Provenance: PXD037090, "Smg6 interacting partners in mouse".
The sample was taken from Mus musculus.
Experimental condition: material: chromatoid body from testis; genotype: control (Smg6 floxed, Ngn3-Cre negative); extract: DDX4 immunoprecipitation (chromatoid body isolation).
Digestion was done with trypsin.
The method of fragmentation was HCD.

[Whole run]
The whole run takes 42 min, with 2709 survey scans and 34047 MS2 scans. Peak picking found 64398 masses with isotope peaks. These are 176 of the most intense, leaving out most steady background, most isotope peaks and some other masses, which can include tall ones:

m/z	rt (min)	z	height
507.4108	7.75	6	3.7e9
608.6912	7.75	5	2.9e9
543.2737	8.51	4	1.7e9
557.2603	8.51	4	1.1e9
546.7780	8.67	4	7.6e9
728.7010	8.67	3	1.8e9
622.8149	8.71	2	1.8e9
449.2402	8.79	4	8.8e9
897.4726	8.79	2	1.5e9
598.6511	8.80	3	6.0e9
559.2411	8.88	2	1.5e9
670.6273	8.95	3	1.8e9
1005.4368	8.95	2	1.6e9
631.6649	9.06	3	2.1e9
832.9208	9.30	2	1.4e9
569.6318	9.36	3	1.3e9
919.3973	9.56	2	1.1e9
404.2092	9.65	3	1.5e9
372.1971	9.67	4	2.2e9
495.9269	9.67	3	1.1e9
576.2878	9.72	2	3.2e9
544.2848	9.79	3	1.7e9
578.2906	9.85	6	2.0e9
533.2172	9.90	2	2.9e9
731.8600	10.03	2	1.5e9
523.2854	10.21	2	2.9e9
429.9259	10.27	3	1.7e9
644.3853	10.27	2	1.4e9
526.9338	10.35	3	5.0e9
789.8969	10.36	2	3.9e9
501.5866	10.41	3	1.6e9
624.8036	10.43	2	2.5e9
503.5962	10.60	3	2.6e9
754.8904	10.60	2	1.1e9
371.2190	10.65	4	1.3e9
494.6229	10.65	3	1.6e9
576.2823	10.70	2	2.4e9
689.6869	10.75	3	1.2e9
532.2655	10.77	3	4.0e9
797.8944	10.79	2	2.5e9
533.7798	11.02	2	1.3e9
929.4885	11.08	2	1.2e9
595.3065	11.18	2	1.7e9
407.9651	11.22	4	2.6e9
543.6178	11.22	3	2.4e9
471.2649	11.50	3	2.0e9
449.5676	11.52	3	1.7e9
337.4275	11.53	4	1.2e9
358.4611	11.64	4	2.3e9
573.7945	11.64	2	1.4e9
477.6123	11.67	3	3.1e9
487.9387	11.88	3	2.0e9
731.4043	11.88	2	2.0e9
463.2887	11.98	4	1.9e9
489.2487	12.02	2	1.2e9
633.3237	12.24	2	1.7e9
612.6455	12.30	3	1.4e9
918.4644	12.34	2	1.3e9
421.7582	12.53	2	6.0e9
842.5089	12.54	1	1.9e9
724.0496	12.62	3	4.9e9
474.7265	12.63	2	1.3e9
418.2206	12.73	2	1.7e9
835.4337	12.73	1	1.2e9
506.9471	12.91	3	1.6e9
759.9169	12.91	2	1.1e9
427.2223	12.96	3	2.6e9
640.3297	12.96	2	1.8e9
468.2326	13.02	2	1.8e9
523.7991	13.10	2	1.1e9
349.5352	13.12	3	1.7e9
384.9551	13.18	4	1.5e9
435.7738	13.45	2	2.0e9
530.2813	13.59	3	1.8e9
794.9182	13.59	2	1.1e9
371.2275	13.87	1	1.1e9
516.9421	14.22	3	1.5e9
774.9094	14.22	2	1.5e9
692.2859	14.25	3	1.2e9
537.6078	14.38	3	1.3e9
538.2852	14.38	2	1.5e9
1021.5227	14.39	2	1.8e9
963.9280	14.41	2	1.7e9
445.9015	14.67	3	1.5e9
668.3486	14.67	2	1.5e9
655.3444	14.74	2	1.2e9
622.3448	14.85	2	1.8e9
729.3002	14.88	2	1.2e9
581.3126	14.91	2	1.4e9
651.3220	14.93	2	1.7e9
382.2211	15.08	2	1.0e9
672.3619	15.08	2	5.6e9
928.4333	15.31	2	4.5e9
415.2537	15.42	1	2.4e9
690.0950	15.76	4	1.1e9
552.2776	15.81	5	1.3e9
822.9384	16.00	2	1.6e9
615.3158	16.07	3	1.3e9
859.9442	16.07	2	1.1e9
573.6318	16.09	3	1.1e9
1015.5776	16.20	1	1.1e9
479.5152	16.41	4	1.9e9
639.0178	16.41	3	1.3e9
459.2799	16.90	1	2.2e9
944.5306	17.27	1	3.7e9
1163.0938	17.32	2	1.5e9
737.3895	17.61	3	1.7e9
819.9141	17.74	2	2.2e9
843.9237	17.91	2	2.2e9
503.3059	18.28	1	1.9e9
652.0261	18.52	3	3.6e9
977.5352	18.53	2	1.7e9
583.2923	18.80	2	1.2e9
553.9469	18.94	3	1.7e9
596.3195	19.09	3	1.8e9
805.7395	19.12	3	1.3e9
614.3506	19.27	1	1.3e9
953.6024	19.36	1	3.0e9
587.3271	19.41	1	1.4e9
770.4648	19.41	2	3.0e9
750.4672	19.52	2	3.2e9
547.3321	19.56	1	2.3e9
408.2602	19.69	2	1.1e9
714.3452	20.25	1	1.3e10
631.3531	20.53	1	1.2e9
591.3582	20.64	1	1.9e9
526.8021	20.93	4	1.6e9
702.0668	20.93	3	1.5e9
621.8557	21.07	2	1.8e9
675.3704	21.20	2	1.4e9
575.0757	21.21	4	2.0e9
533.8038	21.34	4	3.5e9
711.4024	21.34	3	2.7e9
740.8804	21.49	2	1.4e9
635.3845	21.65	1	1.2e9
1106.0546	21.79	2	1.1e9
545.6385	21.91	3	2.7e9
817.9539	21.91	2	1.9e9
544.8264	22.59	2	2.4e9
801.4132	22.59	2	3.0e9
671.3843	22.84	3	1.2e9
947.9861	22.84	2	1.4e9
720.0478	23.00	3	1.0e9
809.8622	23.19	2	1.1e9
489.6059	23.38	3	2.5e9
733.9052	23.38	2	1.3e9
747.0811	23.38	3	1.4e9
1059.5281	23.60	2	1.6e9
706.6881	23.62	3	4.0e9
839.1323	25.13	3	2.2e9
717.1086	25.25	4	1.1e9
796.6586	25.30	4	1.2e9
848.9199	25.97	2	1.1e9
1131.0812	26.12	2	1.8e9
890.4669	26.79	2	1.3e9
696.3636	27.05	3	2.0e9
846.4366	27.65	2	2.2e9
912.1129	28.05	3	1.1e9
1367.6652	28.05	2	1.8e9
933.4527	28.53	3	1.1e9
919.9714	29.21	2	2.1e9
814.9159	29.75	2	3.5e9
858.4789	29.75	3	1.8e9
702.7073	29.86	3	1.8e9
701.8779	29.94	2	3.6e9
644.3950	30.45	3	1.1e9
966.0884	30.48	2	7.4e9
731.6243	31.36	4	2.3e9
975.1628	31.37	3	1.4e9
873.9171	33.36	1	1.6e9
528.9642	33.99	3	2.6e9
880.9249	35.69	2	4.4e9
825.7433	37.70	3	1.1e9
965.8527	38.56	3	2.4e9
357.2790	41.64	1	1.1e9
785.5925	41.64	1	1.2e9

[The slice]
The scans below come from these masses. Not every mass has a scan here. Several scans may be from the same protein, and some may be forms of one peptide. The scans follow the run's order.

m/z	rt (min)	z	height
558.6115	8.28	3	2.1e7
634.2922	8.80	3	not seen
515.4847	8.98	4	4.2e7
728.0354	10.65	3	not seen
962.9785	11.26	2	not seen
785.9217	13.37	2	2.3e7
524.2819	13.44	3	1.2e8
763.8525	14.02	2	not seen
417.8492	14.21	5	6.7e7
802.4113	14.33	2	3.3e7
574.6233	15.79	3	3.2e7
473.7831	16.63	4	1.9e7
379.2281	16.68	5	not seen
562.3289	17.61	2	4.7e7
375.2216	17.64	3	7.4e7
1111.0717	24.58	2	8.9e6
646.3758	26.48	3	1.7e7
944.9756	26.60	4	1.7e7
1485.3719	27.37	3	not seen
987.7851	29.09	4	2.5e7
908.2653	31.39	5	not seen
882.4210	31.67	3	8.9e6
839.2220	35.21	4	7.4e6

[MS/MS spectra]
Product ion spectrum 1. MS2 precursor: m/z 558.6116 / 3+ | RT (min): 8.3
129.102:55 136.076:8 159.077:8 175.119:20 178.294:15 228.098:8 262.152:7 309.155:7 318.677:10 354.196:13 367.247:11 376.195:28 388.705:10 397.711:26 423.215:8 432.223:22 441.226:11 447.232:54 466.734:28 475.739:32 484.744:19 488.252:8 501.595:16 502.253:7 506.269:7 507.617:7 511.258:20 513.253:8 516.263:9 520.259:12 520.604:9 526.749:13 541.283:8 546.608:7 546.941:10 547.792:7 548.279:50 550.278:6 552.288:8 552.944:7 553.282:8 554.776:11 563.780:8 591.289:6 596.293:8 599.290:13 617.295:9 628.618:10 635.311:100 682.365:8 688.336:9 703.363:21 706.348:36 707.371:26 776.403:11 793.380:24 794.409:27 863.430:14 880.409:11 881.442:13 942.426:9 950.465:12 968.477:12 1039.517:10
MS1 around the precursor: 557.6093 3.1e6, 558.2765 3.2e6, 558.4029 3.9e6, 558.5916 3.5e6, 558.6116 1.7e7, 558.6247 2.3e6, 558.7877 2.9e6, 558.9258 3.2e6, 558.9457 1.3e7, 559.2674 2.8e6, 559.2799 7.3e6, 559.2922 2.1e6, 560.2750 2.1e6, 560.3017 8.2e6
Peak identities:
175.119 y1 +R
376.195 y3 +SN
447.232 y4 +A
548.279 y5 +T
635.311 y6 +S
706.348 y7 +A
793.380 y8 +S
880.409 y9 +S
367.247 b3 +PLR
318.677 b6++ +PGD
354.196 b7++ +A
794.409 b8 +S
397.711 b8++
881.442 b9 +S
441.226 b9++
968.477 b10 +S
484.744 b10++
1039.517 b11 +A
520.259 b11++
563.780 b12++ +S
617.295 y6-H2O
309.155 y6-H2O++
688.336 y7-H2O
776.403 b8-H2O
388.705 b8-H2O++
863.430 b9-H2O
432.223 b9-H2O++
950.465 b10-H2O
475.739 b10-H2O++
511.258 b11-H2O++
554.776 b12-H2O++
552.944 parent-NH3+++
159.077 int. AS
553.282 parent-NH3+++ M+1
Interpretation: PLRPGDASSSASTASNR
Chance of being right: 0.99
From: Cilia- and flagella-associated protein 45 (Cfap45, Q9D9U9)

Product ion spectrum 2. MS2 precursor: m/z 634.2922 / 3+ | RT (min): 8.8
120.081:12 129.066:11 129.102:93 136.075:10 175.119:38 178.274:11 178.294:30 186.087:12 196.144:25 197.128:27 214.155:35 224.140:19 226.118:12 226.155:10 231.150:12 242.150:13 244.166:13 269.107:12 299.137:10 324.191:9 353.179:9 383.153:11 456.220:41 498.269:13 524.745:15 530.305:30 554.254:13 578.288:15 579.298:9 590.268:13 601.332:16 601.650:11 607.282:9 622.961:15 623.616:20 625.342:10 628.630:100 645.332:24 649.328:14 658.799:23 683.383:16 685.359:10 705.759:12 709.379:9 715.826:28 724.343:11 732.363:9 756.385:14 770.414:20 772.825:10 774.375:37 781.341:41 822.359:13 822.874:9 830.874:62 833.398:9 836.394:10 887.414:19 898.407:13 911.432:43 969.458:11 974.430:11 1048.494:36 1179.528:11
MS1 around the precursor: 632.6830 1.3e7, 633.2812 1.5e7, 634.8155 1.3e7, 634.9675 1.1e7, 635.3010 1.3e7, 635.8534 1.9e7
Peak identities:
175.119 y1 +R
530.305 y4 +QQV
645.332 y5 +D
774.375 y6 +E
911.432 y7 +H
456.220 y7++
1048.494 y8 +H
524.745 y8++
1179.528 y9 +M
590.268 y9++
658.799 y10++ +H
715.826 y11++ +N
324.191 b3 +[-17.0265]-QLV
197.128 a2
Interpretation: [-17.0265]-QLVM[+15.9949]NHMHHEDQQVR
Chance of being right: 0.99
From: V-type proton ATPase subunit H (Atp6v1h, Q8BVE3)

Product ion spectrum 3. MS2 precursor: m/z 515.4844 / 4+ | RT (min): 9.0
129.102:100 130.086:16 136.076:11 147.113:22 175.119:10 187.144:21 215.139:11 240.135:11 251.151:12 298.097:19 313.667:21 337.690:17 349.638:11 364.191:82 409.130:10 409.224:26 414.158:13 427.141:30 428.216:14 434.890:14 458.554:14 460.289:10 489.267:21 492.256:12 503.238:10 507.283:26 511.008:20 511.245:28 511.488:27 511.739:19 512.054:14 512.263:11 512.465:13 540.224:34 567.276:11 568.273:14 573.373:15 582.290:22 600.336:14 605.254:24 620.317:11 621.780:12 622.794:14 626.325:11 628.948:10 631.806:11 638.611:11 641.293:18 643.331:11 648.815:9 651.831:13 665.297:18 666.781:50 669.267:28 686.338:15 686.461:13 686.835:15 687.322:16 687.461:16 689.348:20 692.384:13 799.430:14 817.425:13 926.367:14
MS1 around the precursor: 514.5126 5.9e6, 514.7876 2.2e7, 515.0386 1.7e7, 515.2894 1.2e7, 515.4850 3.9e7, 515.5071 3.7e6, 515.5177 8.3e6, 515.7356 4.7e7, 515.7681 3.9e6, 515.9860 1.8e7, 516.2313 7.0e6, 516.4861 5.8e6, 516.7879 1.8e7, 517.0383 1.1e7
Peak identities:
147.113 y1 +K
489.267 y4 +ENV
626.325 y5 +H
313.667 y5++
364.191 y6++ +T
503.238 y8++ +YD
631.806 y10++ +EK
641.293 y15+++
298.097 b2 +HC[+57.0215]
427.141 b3 +E
540.224 b4 +L
669.267 b5 +E
926.367 b7 +QE
666.781 b10++ +KYD
605.254 b14+++
129.102 y1-H2O
130.086 y1-NH3
622.794 y10-H2O++
686.835 y11-H2O++
687.322 y11-NH3++
409.130 b3-H2O
136.076 Imm-Y
Interpretation: HC[+57.0215]ELEQEKYDTHENVK
Chance of being right: 0.99
From: Rab-like protein 2A (Rabl2, E9Q9D5)

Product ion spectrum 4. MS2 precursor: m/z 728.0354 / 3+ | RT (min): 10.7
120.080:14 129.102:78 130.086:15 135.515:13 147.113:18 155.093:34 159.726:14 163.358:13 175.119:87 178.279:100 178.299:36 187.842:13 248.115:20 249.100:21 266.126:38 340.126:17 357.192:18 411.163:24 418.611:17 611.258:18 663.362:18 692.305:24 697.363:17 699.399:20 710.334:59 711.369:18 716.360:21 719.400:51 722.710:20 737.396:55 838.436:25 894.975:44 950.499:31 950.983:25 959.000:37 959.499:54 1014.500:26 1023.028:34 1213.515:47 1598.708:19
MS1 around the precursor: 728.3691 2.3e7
Peak identities:
175.119 y1 +R
737.396 y11++
838.436 y13++ +SD
894.975 y14++ +L
959.000 y15++ +Q
1023.028 y16++ +Q
266.126 b2 +HQ
950.499 y15-NH3++
1014.500 y16-NH3++
248.115 b2-H2O
249.100 b2-NH3
692.305 b6-NH3
959.499 y15++ M+1
Interpretation: HQQLSDLHKQNMDIYRR
Chance of being right: 0.90
From: RNA-binding protein 5 (Rbm5, Q91YE7)

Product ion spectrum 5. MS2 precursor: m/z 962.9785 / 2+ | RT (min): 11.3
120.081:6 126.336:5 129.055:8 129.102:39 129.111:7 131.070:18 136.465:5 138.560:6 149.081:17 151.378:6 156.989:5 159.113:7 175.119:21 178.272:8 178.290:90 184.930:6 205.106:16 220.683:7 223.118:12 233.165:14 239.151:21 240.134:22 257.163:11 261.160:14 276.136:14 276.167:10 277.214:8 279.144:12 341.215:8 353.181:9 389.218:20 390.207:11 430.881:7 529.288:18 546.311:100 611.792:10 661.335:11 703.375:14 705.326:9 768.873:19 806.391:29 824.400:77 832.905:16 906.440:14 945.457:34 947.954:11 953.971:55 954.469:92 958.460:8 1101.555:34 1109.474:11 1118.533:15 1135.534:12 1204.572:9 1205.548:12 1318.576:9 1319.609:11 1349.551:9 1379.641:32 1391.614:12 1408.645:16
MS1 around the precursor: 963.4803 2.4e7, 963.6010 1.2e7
Peak identities:
175.119 y1 +R
276.167 y2 +T
546.311 y5 +GGR
661.335 y6 +D
824.400 y7 +Y
1135.534 y10 +PVD
611.792 y11++ +S
1408.645 y13 +GE
768.873 y14++ +K
832.905 y15++ +Q
906.440 y16++ +F
261.160 b2 +IF
389.218 b3 +Q
703.375 b6 +KGE
1101.555 b10
1379.641 b12 +YD
529.288 y5-NH3
806.391 y7-H2O
1118.533 y10-NH3
1204.572 y11-H2O
1205.548 y11-NH3
1391.614 y13-NH3
233.165 a2
953.971 parent-H2O++
954.469 parent-NH3++
257.163 int. QK
276.136 int. FQ
120.081 Imm-F
Interpretation: IFQKGESPVDYDGGRTR
Chance of being right: 0.99
From: Protein disulfide-isomerase A6 (Pdia6, Q922R8)

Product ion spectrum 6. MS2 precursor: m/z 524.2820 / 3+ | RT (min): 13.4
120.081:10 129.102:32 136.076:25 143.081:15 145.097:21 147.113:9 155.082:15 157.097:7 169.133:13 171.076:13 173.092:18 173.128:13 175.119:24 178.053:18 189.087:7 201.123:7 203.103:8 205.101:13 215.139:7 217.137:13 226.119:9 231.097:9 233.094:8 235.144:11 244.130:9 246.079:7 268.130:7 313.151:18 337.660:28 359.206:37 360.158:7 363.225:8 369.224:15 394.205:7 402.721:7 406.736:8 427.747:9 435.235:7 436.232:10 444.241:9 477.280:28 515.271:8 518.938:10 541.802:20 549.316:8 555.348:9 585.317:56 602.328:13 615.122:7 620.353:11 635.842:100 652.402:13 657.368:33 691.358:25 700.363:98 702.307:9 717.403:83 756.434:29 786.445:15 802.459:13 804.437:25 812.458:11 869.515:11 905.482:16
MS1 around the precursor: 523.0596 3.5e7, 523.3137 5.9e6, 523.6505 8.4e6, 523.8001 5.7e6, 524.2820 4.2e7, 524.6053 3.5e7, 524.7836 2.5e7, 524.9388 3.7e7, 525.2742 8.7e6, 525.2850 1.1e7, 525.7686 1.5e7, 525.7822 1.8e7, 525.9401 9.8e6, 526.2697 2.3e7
Peak identities:
175.119 y1 +R
602.328 y5
812.458 y7 +PI
406.736 y7++
549.316 y10++ +ITA
Interpretation: KC[+57.0215]QGITAPIEAQVR
Chance of being right: 0.85
From: RNA-binding protein 5 (Rbm5, Q91YE7)

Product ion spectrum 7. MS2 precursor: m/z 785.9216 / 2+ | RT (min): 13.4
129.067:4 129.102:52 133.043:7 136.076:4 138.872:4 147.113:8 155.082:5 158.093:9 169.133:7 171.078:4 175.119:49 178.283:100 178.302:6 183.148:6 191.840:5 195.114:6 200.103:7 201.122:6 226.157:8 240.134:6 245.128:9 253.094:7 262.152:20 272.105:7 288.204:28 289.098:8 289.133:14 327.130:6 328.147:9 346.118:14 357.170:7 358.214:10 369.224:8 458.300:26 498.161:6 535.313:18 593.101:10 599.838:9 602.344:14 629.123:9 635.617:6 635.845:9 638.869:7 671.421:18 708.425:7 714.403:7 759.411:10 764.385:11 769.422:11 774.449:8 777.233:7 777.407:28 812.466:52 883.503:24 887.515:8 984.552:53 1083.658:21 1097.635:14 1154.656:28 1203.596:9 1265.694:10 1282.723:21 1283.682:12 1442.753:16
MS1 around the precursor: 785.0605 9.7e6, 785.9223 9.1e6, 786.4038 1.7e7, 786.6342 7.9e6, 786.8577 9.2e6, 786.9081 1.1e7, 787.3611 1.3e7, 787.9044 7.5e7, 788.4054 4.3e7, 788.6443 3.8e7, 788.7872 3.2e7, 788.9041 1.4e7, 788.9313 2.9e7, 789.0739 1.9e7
Peak identities:
175.119 y1 +R
812.466 y7
883.503 y8 +A
984.552 y9 +T
1097.635 y10 +I
1154.656 y11 +G
1282.723 y12 +Q
1442.753 y13 +C[+57.0215]
289.133 b2 +KC[+57.0215]
158.093 y1-NH3
1265.694 y12-NH3
272.105 b2-NH3
777.407 parent-NH3++
346.118 int. C[+57.0215]QG
133.043 Imm-C(cam)
Interpretation: KC[+57.0215]QGITAPIEAQVR
Chance of being right: 0.99
From: RNA-binding protein 5 (Rbm5, Q91YE7)

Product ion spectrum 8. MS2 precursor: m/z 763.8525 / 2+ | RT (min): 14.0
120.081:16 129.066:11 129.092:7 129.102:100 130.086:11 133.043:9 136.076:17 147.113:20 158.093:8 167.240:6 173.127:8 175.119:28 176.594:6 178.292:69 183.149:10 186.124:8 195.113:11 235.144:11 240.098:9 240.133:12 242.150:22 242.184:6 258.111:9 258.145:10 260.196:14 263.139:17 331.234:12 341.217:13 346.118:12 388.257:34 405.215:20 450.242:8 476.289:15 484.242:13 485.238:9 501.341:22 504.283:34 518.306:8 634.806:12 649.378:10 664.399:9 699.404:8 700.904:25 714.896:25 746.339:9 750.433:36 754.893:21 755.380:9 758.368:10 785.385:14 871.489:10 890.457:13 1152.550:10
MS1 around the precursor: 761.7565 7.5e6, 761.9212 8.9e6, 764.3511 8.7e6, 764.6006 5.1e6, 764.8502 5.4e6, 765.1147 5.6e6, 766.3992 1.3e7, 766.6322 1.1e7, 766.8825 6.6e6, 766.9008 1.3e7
Peak identities: -
Interpretation: no confident match

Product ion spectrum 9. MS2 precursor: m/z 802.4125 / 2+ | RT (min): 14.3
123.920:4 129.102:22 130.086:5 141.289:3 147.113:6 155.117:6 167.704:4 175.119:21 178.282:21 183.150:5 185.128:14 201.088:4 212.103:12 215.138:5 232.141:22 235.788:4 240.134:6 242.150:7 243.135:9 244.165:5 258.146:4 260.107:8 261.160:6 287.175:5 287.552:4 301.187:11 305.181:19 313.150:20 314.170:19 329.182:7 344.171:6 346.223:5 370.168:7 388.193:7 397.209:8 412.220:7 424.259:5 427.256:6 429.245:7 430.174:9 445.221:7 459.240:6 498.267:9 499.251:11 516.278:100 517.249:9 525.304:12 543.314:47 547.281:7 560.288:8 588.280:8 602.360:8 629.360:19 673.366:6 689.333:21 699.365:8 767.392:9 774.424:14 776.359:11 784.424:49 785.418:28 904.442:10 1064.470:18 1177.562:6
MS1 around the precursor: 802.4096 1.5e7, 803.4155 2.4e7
Peak identities:
175.119 y1 +R
232.141 y2 +G
547.281 y5 +VTD
776.359 y7 +ND
904.442 y8 +K
1064.470 y9 +C[+57.0215]
1177.562 y10 +L
185.128 b2 +IA
314.170 b3 +E
427.256 b4 +L
Interpretation: IAELLC[+57.0215]KNDVTDGR
Chance of being right: 0.99
From: E3 SUMO-protein ligase RanBP2 (Ranbp2, Q9ERU9)

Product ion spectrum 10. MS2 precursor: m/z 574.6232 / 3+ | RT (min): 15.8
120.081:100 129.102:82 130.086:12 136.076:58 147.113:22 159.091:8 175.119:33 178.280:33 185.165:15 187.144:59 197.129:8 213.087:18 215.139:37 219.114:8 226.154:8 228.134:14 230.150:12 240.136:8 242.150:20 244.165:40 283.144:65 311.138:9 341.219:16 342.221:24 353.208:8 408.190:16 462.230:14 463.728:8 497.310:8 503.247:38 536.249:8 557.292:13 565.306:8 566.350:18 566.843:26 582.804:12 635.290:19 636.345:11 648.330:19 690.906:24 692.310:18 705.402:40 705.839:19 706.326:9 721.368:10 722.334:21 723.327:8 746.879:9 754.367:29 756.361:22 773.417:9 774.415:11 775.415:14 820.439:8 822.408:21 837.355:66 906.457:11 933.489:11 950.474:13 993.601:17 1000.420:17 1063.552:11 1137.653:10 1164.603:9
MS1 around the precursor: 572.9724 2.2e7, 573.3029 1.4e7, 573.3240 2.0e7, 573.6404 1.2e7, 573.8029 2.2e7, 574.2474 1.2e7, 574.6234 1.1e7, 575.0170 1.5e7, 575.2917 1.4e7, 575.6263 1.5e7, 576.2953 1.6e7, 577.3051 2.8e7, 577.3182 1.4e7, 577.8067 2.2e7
Peak identities:
175.119 y1 +R
462.230 y4 +GTE
721.368 y6 +MK
822.408 y7 +T
950.474 y8 +Q
1063.552 y9 +L
1164.603 y10 +T
582.804 y10++
648.330 y11++ +M
705.839 y12++ +D
754.367 y13++ +P
503.247 y13+++
215.139 b2 +IT
197.129 b2-H2O
187.144 a2
Interpretation: ITPDMTLQTMKGTER
Chance of being right: 0.99
From: E3 SUMO-protein ligase RanBP2 (Ranbp2, Q9ERU9)

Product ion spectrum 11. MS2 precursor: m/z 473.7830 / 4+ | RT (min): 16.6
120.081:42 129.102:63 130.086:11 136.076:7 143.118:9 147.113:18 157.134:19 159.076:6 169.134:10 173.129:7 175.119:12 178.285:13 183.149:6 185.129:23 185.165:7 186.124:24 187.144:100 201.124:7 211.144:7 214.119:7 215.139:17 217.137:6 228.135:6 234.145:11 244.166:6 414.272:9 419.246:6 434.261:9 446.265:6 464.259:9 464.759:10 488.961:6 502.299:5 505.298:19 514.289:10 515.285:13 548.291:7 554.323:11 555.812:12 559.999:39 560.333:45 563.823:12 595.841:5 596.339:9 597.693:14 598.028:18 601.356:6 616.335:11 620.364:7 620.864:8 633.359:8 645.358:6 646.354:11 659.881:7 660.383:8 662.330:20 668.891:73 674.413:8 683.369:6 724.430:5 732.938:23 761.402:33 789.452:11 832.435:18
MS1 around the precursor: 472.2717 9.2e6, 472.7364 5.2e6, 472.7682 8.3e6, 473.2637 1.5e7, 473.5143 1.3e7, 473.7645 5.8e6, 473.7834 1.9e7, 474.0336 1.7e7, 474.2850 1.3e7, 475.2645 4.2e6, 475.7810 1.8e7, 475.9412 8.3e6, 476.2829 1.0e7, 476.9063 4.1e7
Peak identities:
147.113 y1 +K
633.359 y5
514.289 y8++ +THR
563.823 y9++ +V
620.364 y10++ +L
668.891 y11++ +P
446.265 y11+++
732.938 y12++ +K
488.961 y12+++
559.999 y14+++ +NV
597.693 y15+++ +L
215.139 b2 +TL
129.102 y1-H2O
130.086 y1-NH3
616.335 y5-NH3
659.881 y11-H2O++
660.383 y11-NH3++
724.430 y12-NH3++
187.144 a2
173.129 int. VT-CO
183.149 int. PL-CO
186.124 int. NV-CO
201.124 int. VT
211.144 int. PL
214.119 int. NV
228.135 int. LN
120.081 Imm-F
560.333 y14+++ M+1
598.028 y15+++ M+1
620.864 y10++ M+1
Interpretation: TLNVKPLVTHRFPLEK
Chance of being right: 0.99
From: Sorbitol dehydrogenase (Sord, Q64442)
Another precursor seems to contribute: KISADPAKVEAFQASLSK (4+), giving y2 234.145, y4 434.261, y5 505.298, b5 515.285, b7 683.369

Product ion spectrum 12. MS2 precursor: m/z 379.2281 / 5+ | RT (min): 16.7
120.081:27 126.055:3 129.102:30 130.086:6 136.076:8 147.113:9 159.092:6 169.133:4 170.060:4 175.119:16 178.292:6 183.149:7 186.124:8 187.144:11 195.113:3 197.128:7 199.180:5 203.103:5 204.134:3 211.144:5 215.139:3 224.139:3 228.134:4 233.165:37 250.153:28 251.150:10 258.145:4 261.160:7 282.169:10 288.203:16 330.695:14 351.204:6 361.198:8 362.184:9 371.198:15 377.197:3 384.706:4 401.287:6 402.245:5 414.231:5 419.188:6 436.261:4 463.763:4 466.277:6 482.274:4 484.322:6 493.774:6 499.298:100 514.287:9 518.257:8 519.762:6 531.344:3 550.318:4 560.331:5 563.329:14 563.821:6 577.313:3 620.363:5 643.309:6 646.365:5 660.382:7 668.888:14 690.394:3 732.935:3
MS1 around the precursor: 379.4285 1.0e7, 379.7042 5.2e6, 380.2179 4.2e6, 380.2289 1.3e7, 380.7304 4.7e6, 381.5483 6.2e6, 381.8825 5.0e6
Same neutral mass as scan 11, at another charge and at about the same time. Shared peaks include scan 11's b2, y1, y8++, y9++, y10++, y11++ and y12++.
Peak identities:
147.113 y1 +K
463.763 y7++
514.287 y8++ +T
563.821 y9++ +V
620.363 y10++ +L
668.888 y11++ +P
732.935 y12++ +K
215.139 b2 +TL
129.102 y1-H2O
130.086 y1-NH3
258.145 y2-H2O
660.382 y11-NH3++
197.128 b2-H2O
187.144 a2
120.081 Imm-F
Interpretation: TLNVKPLVTHRFPLEK
Chance of being right: 0.99
From: Sorbitol dehydrogenase (Sord, Q64442)

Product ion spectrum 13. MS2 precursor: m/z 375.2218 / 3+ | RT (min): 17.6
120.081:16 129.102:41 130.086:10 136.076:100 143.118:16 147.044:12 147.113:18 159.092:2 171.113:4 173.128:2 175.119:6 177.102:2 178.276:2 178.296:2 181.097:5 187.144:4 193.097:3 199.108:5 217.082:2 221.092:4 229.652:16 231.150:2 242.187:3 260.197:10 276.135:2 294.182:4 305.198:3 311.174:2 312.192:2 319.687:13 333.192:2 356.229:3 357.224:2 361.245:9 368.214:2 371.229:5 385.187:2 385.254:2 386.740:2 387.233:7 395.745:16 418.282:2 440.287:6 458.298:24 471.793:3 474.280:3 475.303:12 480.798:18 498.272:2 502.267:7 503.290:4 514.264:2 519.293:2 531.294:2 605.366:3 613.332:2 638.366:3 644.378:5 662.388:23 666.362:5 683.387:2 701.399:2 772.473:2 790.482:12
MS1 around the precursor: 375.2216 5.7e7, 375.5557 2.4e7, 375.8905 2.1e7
Peak identities:
147.113 y1 +K
260.197 y2 +I
361.245 y3 +T
458.298 y4 +P
229.652 y4++
605.366 y5 +F
662.388 y6 +G
790.482 y7 +K
395.745 y7++
480.798 y9++ +GI
221.092 b2 +YG
519.293 b5 +IKG
666.362 b6 +F
129.102 y1-H2O
130.086 y1-NH3
242.187 y2-H2O
440.287 y4-H2O
294.182 y5-H2O++
644.378 y6-H2O
772.473 y7-H2O
386.740 y7-H2O++
387.233 y7-NH3++
471.793 y9-H2O++
502.267 b5-NH3
193.097 a2
638.366 a6
143.118 int. GI-CO
171.113 int. GI
181.097 int. PT-H2O
199.108 int. PT
312.192 int. PTI
333.192 int. KGF
356.229 int. GIKG
120.081 Imm-F
136.076 Imm-Y
Interpretation: YGIKGFPTIK
Chance of being right: 0.99
From: Protein disulfide-isomerase A6 (Pdia6, Q922R8)

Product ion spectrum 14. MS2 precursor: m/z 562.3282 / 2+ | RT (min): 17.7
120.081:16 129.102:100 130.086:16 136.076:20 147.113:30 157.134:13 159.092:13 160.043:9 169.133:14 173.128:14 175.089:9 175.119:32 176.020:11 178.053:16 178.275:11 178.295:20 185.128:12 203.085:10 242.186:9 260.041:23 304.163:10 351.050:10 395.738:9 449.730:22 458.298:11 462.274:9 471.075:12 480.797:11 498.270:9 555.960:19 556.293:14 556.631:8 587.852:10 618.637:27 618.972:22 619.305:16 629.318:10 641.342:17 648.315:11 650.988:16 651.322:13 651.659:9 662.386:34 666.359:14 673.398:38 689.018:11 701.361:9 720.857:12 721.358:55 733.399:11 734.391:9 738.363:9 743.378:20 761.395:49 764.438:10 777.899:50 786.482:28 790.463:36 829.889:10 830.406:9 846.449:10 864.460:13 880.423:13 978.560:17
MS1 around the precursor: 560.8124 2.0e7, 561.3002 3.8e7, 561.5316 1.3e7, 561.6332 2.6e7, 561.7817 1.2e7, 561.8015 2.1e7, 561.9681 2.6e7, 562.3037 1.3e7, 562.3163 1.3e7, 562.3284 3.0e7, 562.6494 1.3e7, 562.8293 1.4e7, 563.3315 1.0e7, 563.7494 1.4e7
Same neutral mass as scan 13, in a different charge state and at about the same time. Recurring here: scan 13's b6, y1, y4, y6 and y9++.
Peak identities:
147.113 y1 +K
458.298 y4 +PTI
662.386 y6 +GF
480.797 y9++ +GIK
462.274 b4
666.359 b6 +GF
864.460 b8 +PT
129.102 y1-H2O
130.086 y1-NH3
242.186 y2-H2O
846.449 b8-H2O
120.081 Imm-F
136.076 Imm-Y
Interpretation: YGIKGFPTIK
Chance of being right: 0.99
From: Protein disulfide-isomerase A6 (Pdia6, Q922R8)

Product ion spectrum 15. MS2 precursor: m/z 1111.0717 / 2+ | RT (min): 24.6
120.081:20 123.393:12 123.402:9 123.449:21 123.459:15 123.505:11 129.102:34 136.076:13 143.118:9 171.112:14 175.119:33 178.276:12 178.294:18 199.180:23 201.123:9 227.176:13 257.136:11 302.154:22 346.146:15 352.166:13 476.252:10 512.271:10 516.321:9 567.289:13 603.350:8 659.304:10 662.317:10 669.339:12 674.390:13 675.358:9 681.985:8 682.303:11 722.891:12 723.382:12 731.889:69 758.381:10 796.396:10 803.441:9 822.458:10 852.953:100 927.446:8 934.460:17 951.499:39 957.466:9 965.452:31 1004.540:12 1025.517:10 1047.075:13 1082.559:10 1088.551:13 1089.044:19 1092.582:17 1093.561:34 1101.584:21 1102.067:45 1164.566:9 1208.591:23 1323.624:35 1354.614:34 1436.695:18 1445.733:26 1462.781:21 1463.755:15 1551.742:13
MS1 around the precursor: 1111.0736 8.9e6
Peak identities:
175.119 y1 +R
567.289 y5
723.382 y6 +R
822.458 y7 +V
951.499 y8 +E
1462.781 y13
731.889 y13++
796.396 y14++ +E
852.953 y15++ +L
1025.517 y18++ +MVD
171.112 b2 +AV
302.154 b3 +M
758.381 b7
934.460 y8-NH3
1445.733 y13-NH3
722.891 y13-H2O++
143.118 a2
1101.584 parent-H2O++
1102.067 parent-NH3++
201.123 int. TV
346.146 int. MVD
512.271 int. PTVVD
136.076 Imm-Y
Interpretation: AVMVDLEPTVVDEVRAGTYR at M+1
Chance of being right: 0.99
From: Tubulin alpha-8 chain (Tuba8, Q9JJZ2)

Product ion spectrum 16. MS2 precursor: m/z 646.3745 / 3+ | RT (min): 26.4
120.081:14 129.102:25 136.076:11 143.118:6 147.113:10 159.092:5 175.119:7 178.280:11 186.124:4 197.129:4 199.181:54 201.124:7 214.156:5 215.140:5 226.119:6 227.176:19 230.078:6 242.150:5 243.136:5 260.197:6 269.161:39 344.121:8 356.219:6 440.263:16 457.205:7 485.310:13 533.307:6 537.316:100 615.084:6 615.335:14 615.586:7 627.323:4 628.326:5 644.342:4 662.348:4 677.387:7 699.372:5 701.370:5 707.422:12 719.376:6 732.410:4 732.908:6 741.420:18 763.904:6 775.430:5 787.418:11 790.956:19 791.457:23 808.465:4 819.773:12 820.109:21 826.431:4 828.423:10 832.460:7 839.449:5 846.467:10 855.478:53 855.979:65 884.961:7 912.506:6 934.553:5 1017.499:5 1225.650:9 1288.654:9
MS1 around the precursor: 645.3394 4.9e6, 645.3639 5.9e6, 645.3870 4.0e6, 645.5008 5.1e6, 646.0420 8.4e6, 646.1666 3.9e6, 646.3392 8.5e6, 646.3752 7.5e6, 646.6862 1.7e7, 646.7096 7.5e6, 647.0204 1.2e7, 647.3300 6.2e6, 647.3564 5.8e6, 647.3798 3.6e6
Peak identities: -
Interpretation: no confident match
Several fragments fit a peptide of similar m/z: DNNLLGKFDLTGIPPAPR (3+), giving y1 175.119, b2 230.078, b3 344.121, y4 440.263, b4 457.205, y5 537.316, y7 707.422, y8 808.465, b9 1017.499, b12 1288.654

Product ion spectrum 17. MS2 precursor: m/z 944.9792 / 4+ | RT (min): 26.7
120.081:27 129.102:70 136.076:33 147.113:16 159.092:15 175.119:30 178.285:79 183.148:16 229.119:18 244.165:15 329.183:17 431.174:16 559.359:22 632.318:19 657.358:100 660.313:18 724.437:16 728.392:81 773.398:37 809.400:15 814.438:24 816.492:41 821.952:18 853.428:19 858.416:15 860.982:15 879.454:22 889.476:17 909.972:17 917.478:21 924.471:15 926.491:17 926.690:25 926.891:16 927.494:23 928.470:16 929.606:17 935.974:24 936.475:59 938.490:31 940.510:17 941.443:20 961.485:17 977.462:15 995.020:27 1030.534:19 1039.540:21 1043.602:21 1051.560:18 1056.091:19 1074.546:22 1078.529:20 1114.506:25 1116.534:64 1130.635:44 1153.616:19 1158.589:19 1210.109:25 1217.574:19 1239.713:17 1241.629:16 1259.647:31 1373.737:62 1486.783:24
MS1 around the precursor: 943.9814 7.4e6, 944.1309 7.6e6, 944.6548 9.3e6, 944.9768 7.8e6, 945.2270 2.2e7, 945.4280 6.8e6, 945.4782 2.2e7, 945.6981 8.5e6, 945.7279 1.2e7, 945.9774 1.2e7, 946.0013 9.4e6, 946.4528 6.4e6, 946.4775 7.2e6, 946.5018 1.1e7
Peak identities:
147.113 y1 +K
657.358 y6
329.183 y6++
728.392 y7 +A
853.428 b15++
909.972 b16++ +L
938.490 b17++ +G
995.020 b18++ +I
1051.560 b19++ +L
1210.109 b22++ +SDD
1259.647 b23++ +V
129.102 y1-H2O
431.174 int. LSDD
Interpretation: GQQLVMMPNKHNVEVLGILSDDVETDSVAPGENLK
Chance of being right: 0.90
From: Eukaryotic peptide chain release factor GTP-binding subunit ERF3A (Gspt1, Q8R050)

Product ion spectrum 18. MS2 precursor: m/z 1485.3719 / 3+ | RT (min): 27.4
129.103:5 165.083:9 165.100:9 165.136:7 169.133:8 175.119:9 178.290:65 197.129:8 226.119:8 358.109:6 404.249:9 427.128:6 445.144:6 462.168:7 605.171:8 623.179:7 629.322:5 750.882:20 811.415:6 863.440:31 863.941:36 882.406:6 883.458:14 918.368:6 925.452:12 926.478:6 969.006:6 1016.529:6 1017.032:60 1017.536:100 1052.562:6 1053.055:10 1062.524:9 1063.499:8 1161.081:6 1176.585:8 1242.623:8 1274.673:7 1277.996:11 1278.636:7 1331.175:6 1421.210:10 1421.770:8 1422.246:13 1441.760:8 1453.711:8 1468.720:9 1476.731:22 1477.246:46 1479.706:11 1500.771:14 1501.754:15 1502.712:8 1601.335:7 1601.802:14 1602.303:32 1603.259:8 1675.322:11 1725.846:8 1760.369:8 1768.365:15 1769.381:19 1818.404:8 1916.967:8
Peak identities:
175.119 y1 +R
811.415 y6
925.452 y7 +N
1062.524 y8 +H
1274.673 y10 +VI
1500.771 y12 +PE
750.882 y12++
863.941 y14++ +PQ[+0.9840]
969.006 y16++ +PL
1017.536 y17++ +P
1053.055 y18++ +A
1161.081 y20++ +SE
1331.175 y23++ +INL
1601.802 y28++
1675.322 y29++ +F
1768.365 y31++ +GE
623.179 b5
918.368 b8 +PVV
629.322 y10-NH3++
358.109 b3-H2O
445.144 b4-H2O
605.171 b5-H2O
1602.303 y28++ M+1
Interpretation: EMDSC[+57.0215]PVVGEFPSQNDINLSEAPPLPQ[+0.9840]PEVIHNMTEFKR at M+1
Chance of being right: 0.40
Alternatives: EMDSC[+57.0215]PVVGEFPSQNDIN[+0.9840]LSEAPPLPQPEVIHNMTEFKR at M+1 (0.30); EMDSC[+57.0215]PVVGEFPSQN[+0.9840]DINLSEAPPLPQPEVIHNMTEFKR at M+1 (0.10)
From: Insulin-degrading enzyme (Ide, Q9JHR7)

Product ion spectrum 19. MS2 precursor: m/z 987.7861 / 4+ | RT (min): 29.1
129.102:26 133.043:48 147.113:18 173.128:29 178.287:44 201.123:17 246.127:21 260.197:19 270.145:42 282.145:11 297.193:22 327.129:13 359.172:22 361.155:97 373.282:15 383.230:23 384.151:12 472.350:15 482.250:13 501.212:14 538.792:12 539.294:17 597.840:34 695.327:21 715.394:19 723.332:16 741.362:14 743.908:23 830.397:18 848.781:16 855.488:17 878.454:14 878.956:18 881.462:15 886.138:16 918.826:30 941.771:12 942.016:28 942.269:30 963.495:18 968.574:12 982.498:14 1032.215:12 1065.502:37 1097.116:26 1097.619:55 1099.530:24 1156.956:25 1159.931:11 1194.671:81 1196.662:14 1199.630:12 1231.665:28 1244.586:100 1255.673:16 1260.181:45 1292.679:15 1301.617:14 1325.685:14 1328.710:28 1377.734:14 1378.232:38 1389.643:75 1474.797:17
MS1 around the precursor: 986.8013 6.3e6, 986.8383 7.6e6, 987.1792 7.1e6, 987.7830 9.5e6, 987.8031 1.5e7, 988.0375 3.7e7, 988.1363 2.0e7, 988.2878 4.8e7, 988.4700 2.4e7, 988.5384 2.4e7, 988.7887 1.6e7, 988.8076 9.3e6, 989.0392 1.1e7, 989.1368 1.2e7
Peak identities:
147.113 y1 +K
260.197 y2 +L
373.282 y3 +L
472.350 y4 +V
855.488 y8
968.574 y9 +L
1097.619 y10 +E
1194.671 y11 +P
597.840 y11++
1097.116 y19++
1231.665 y22++ +PGD
1260.181 y23++ +G
1328.710 y24++ +H
886.138 y24+++
1378.232 y25++ +V
941.771 y35++++
282.145 b3 +[+42.0106]-AAP
715.394 b14++
743.908 b15++ +G
878.454 b18++ +PGD
848.781 b24+++
1377.734 b26++ +PI
918.826 b26+++
129.102 y1-H2O
963.495 b10-H2O
482.250 b10-H2O++
538.792 b11-H2O++
297.193 int. PAK
327.129 int. PND
384.151 int. GPND
539.294 int. PGDIR
878.956 b18++ M+1
942.016 y35++++ M+1
942.269 y35++++ M+2
Interpretation: [+42.0106]-AAPAKGENLSLVVHGPGDIRLENYPIPELGPNDVLLK
Chance of being right: 0.90
From: Sorbitol dehydrogenase (Sord, Q64442)

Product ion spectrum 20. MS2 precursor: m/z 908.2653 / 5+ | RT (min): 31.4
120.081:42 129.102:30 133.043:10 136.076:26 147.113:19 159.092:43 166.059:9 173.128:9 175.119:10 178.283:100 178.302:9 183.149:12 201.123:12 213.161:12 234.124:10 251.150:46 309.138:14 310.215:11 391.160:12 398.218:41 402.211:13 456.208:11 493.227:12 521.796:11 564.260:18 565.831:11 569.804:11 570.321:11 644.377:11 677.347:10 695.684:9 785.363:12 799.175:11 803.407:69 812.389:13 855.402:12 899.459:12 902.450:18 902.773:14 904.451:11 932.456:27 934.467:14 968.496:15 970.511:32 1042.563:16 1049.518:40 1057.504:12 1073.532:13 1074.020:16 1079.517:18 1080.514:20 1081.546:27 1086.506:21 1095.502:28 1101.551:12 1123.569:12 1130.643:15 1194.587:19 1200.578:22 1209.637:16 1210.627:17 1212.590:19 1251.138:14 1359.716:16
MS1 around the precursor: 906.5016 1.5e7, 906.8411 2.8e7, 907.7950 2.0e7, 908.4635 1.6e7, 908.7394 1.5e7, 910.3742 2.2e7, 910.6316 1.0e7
Peak identities:
147.113 y1 +K
803.407 y7
402.211 y7++
932.456 y8 +E
1079.517 y9 +F
1057.504 y28+++
251.150 b2 +IH
398.218 b3 +F
1042.563 b9
521.796 b9++
570.321 b10++ +P
129.102 y1-H2O
904.451 parent-NH3^5
310.215 int. PLV
120.081 Imm-F
133.043 Imm-C(cam)
136.076 Imm-Y
1080.514 y9 M+1
Interpretation: IHFPLVTYAPIISAEKAYHEQLSVAEITSSC[+57.0215]FEPNSQMVK at M+2
Chance of being right: 0.60
From: Tubulin alpha-8 chain (Tuba8, Q9JJZ2), if the peptide is right

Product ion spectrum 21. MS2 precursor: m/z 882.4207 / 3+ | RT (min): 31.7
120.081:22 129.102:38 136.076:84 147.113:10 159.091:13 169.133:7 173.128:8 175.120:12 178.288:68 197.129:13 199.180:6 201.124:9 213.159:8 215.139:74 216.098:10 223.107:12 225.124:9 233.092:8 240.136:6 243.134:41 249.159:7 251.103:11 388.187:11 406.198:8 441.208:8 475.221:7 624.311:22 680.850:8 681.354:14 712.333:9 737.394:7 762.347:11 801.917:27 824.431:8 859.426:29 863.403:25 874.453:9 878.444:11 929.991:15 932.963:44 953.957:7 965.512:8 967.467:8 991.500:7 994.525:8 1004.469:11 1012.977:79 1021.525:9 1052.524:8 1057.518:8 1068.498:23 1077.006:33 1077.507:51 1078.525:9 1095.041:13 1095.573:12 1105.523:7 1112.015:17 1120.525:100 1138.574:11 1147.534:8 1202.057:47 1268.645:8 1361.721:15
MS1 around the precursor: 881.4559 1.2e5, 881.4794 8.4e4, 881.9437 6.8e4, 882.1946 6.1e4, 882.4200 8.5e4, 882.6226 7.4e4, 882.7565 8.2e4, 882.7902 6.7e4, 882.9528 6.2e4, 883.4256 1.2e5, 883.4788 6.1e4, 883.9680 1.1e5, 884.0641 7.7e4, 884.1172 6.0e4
Peak identities:
175.120 y1 +R
863.403 y7
624.311 y10++ +REV
680.850 y11++ +I
737.394 y12++ +L
801.917 y13++ +E
859.426 y14++ +D
932.963 y15++ +F
1012.977 y16++ +C[+57.0215]
1077.006 y17++ +Q
1120.525 y18++ +S
1202.057 y19++ +Y
243.134 b2 +EL
406.198 b3 +Y
1004.469 y16-NH3++
1068.498 y17-NH3++
1112.015 y18-NH3++
225.124 b2-H2O
388.187 b3-H2O
475.221 b4-H2O
215.139 a2
173.128 int. VT-CO
201.124 int. VT
216.098 int. SQ
223.107 int. YS-CO
233.092 int. YS-H2O
251.103 int. YS
120.081 Imm-F
136.076 Imm-Y
681.354 y11++ M+1
1077.507 y17++ M+1
Interpretation: ELYSQC[+57.0215]FDELIREVTINC[+57.0215]AER
Chance of being right: 0.90
From: Axonemal dynein light intermediate polypeptide 1 (Dnali1, Q8BVN8)

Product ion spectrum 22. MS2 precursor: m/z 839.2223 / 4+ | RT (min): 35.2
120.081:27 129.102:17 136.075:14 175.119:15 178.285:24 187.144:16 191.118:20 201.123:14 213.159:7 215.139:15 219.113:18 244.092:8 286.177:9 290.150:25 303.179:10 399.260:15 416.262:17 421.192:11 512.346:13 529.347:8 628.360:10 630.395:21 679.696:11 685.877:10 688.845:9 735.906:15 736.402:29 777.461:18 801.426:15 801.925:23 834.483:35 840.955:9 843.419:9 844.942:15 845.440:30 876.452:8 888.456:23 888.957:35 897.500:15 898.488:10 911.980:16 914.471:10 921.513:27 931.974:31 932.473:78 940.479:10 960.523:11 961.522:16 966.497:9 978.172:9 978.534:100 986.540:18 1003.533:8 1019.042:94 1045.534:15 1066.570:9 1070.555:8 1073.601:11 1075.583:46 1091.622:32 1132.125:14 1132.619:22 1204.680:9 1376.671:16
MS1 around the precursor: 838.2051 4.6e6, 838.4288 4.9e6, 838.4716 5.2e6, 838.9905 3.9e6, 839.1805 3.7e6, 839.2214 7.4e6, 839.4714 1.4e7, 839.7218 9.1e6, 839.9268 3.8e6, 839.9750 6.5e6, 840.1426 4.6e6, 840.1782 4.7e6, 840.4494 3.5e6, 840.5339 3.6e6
Peak identities:
175.119 y1 +R
303.179 y2 +Q
416.262 y3 +I
529.347 y4 +I
630.395 y5 +T
777.461 y6 +F
834.483 y7 +G
921.513 y8 +S
978.534 y9 +G
1091.622 y10 +L
215.139 b2 +TL
286.177 b3 +A
399.260 b4 +L
512.346 b5 +I
840.955 b15++
897.500 b16++ +I
961.522 b17++ +Q
1019.042 b18++ +D
679.696 b18+++
1075.583 b19++ +I
1132.125 b20++ +I
960.523 y9-H2O
1073.601 y10-H2O
1066.570 b19-H2O++
187.144 a2
244.092 int. QD
120.081 Imm-F
1132.619 b20++ M+1
Interpretation: TLALIKPDVVDKEEEIQDIILGSGFTIIQR
Chance of being right: 0.99
From: Nucleoside diphosphate kinase homolog 5 (Nme5, Q99MH5)

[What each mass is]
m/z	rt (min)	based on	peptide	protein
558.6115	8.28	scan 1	PLRPGDASSSASTASNR	Cfap45
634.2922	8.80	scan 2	[-17.0265]-QLVM[+15.9949]NHMHHEDQQVR	Atp6v1h
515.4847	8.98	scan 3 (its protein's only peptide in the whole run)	HC[+57.0215]ELEQEKYDTHENVK	Rabl2 (rests on one peptide)
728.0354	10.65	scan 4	HQQLSDLHKQNMDIYRR	Rbm5
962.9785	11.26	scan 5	IFQKGESPVDYDGGRTR	Pdia6
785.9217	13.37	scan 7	KC[+57.0215]QGITAPIEAQVR	Rbm5
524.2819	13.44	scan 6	KC[+57.0215]QGITAPIEAQVR	Rbm5
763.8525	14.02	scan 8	unknown	-
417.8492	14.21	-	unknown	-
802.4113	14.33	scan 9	IAELLC[+57.0215]KNDVTDGR	Ranbp2
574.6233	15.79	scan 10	ITPDMTLQTMKGTER	Ranbp2
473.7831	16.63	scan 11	TLNVKPLVTHRFPLEK	Sord
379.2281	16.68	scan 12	TLNVKPLVTHRFPLEK	Sord
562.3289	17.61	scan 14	YGIKGFPTIK	Pdia6
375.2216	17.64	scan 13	YGIKGFPTIK	Pdia6
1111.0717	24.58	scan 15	AVMVDLEPTVVDEVRAGTYR at M+1	Tuba8
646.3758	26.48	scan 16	unknown	-
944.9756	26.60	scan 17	GQQLVMMPNKHNVEVLGILSDDVETDSVAPGENLK	Gspt1
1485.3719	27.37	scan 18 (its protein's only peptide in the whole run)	EMDSC[+57.0215]PVVGEFPSQNDINLSEAPPLPQ[+0.9840]PEVIHNMTEFKR at M+1 (uncertain)	Ide (rests on one peptide)
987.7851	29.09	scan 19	[+42.0106]-AAPAKGENLSLVVHGPGDIRLENYPIPELGPNDVLLK	Sord
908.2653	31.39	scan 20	IHFPLVTYAPIISAEKAYHEQLSVAEITSSC[+57.0215]FEPNSQMVK at M+2 (uncertain)	Tuba8, if the peptide is right
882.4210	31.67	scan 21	ELYSQC[+57.0215]FDELIREVTINC[+57.0215]AER	Dnali1
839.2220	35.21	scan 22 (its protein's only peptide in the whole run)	TLALIKPDVVDKEEEIQDIILGSGFTIIQR	Nme5 (rests on one peptide)

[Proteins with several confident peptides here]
- Scans 4, 6 and 7: 2 peptides of RNA-binding protein 5 (Rbm5, Q91YE7). These scans cover residues 665-681 and 765-778 of its 815 residues.
- Scans 5, 13 and 14: 2 peptides of Protein disulfide-isomerase A6 (Pdia6, Q922R8). These scans cover residues 232-258 of its 440 residues.
- Scans 9 and 10: 2 peptides of E3 SUMO-protein ligase RanBP2 (Ranbp2, Q9ERU9). These scans cover residues 100-113 and 2223-2237 of its 3053 residues.
- Scans 11, 12 and 19: 2 peptides of Sorbitol dehydrogenase (Sord, Q64442). These scans cover residues 2-38 and 315-330 of its 357 residues.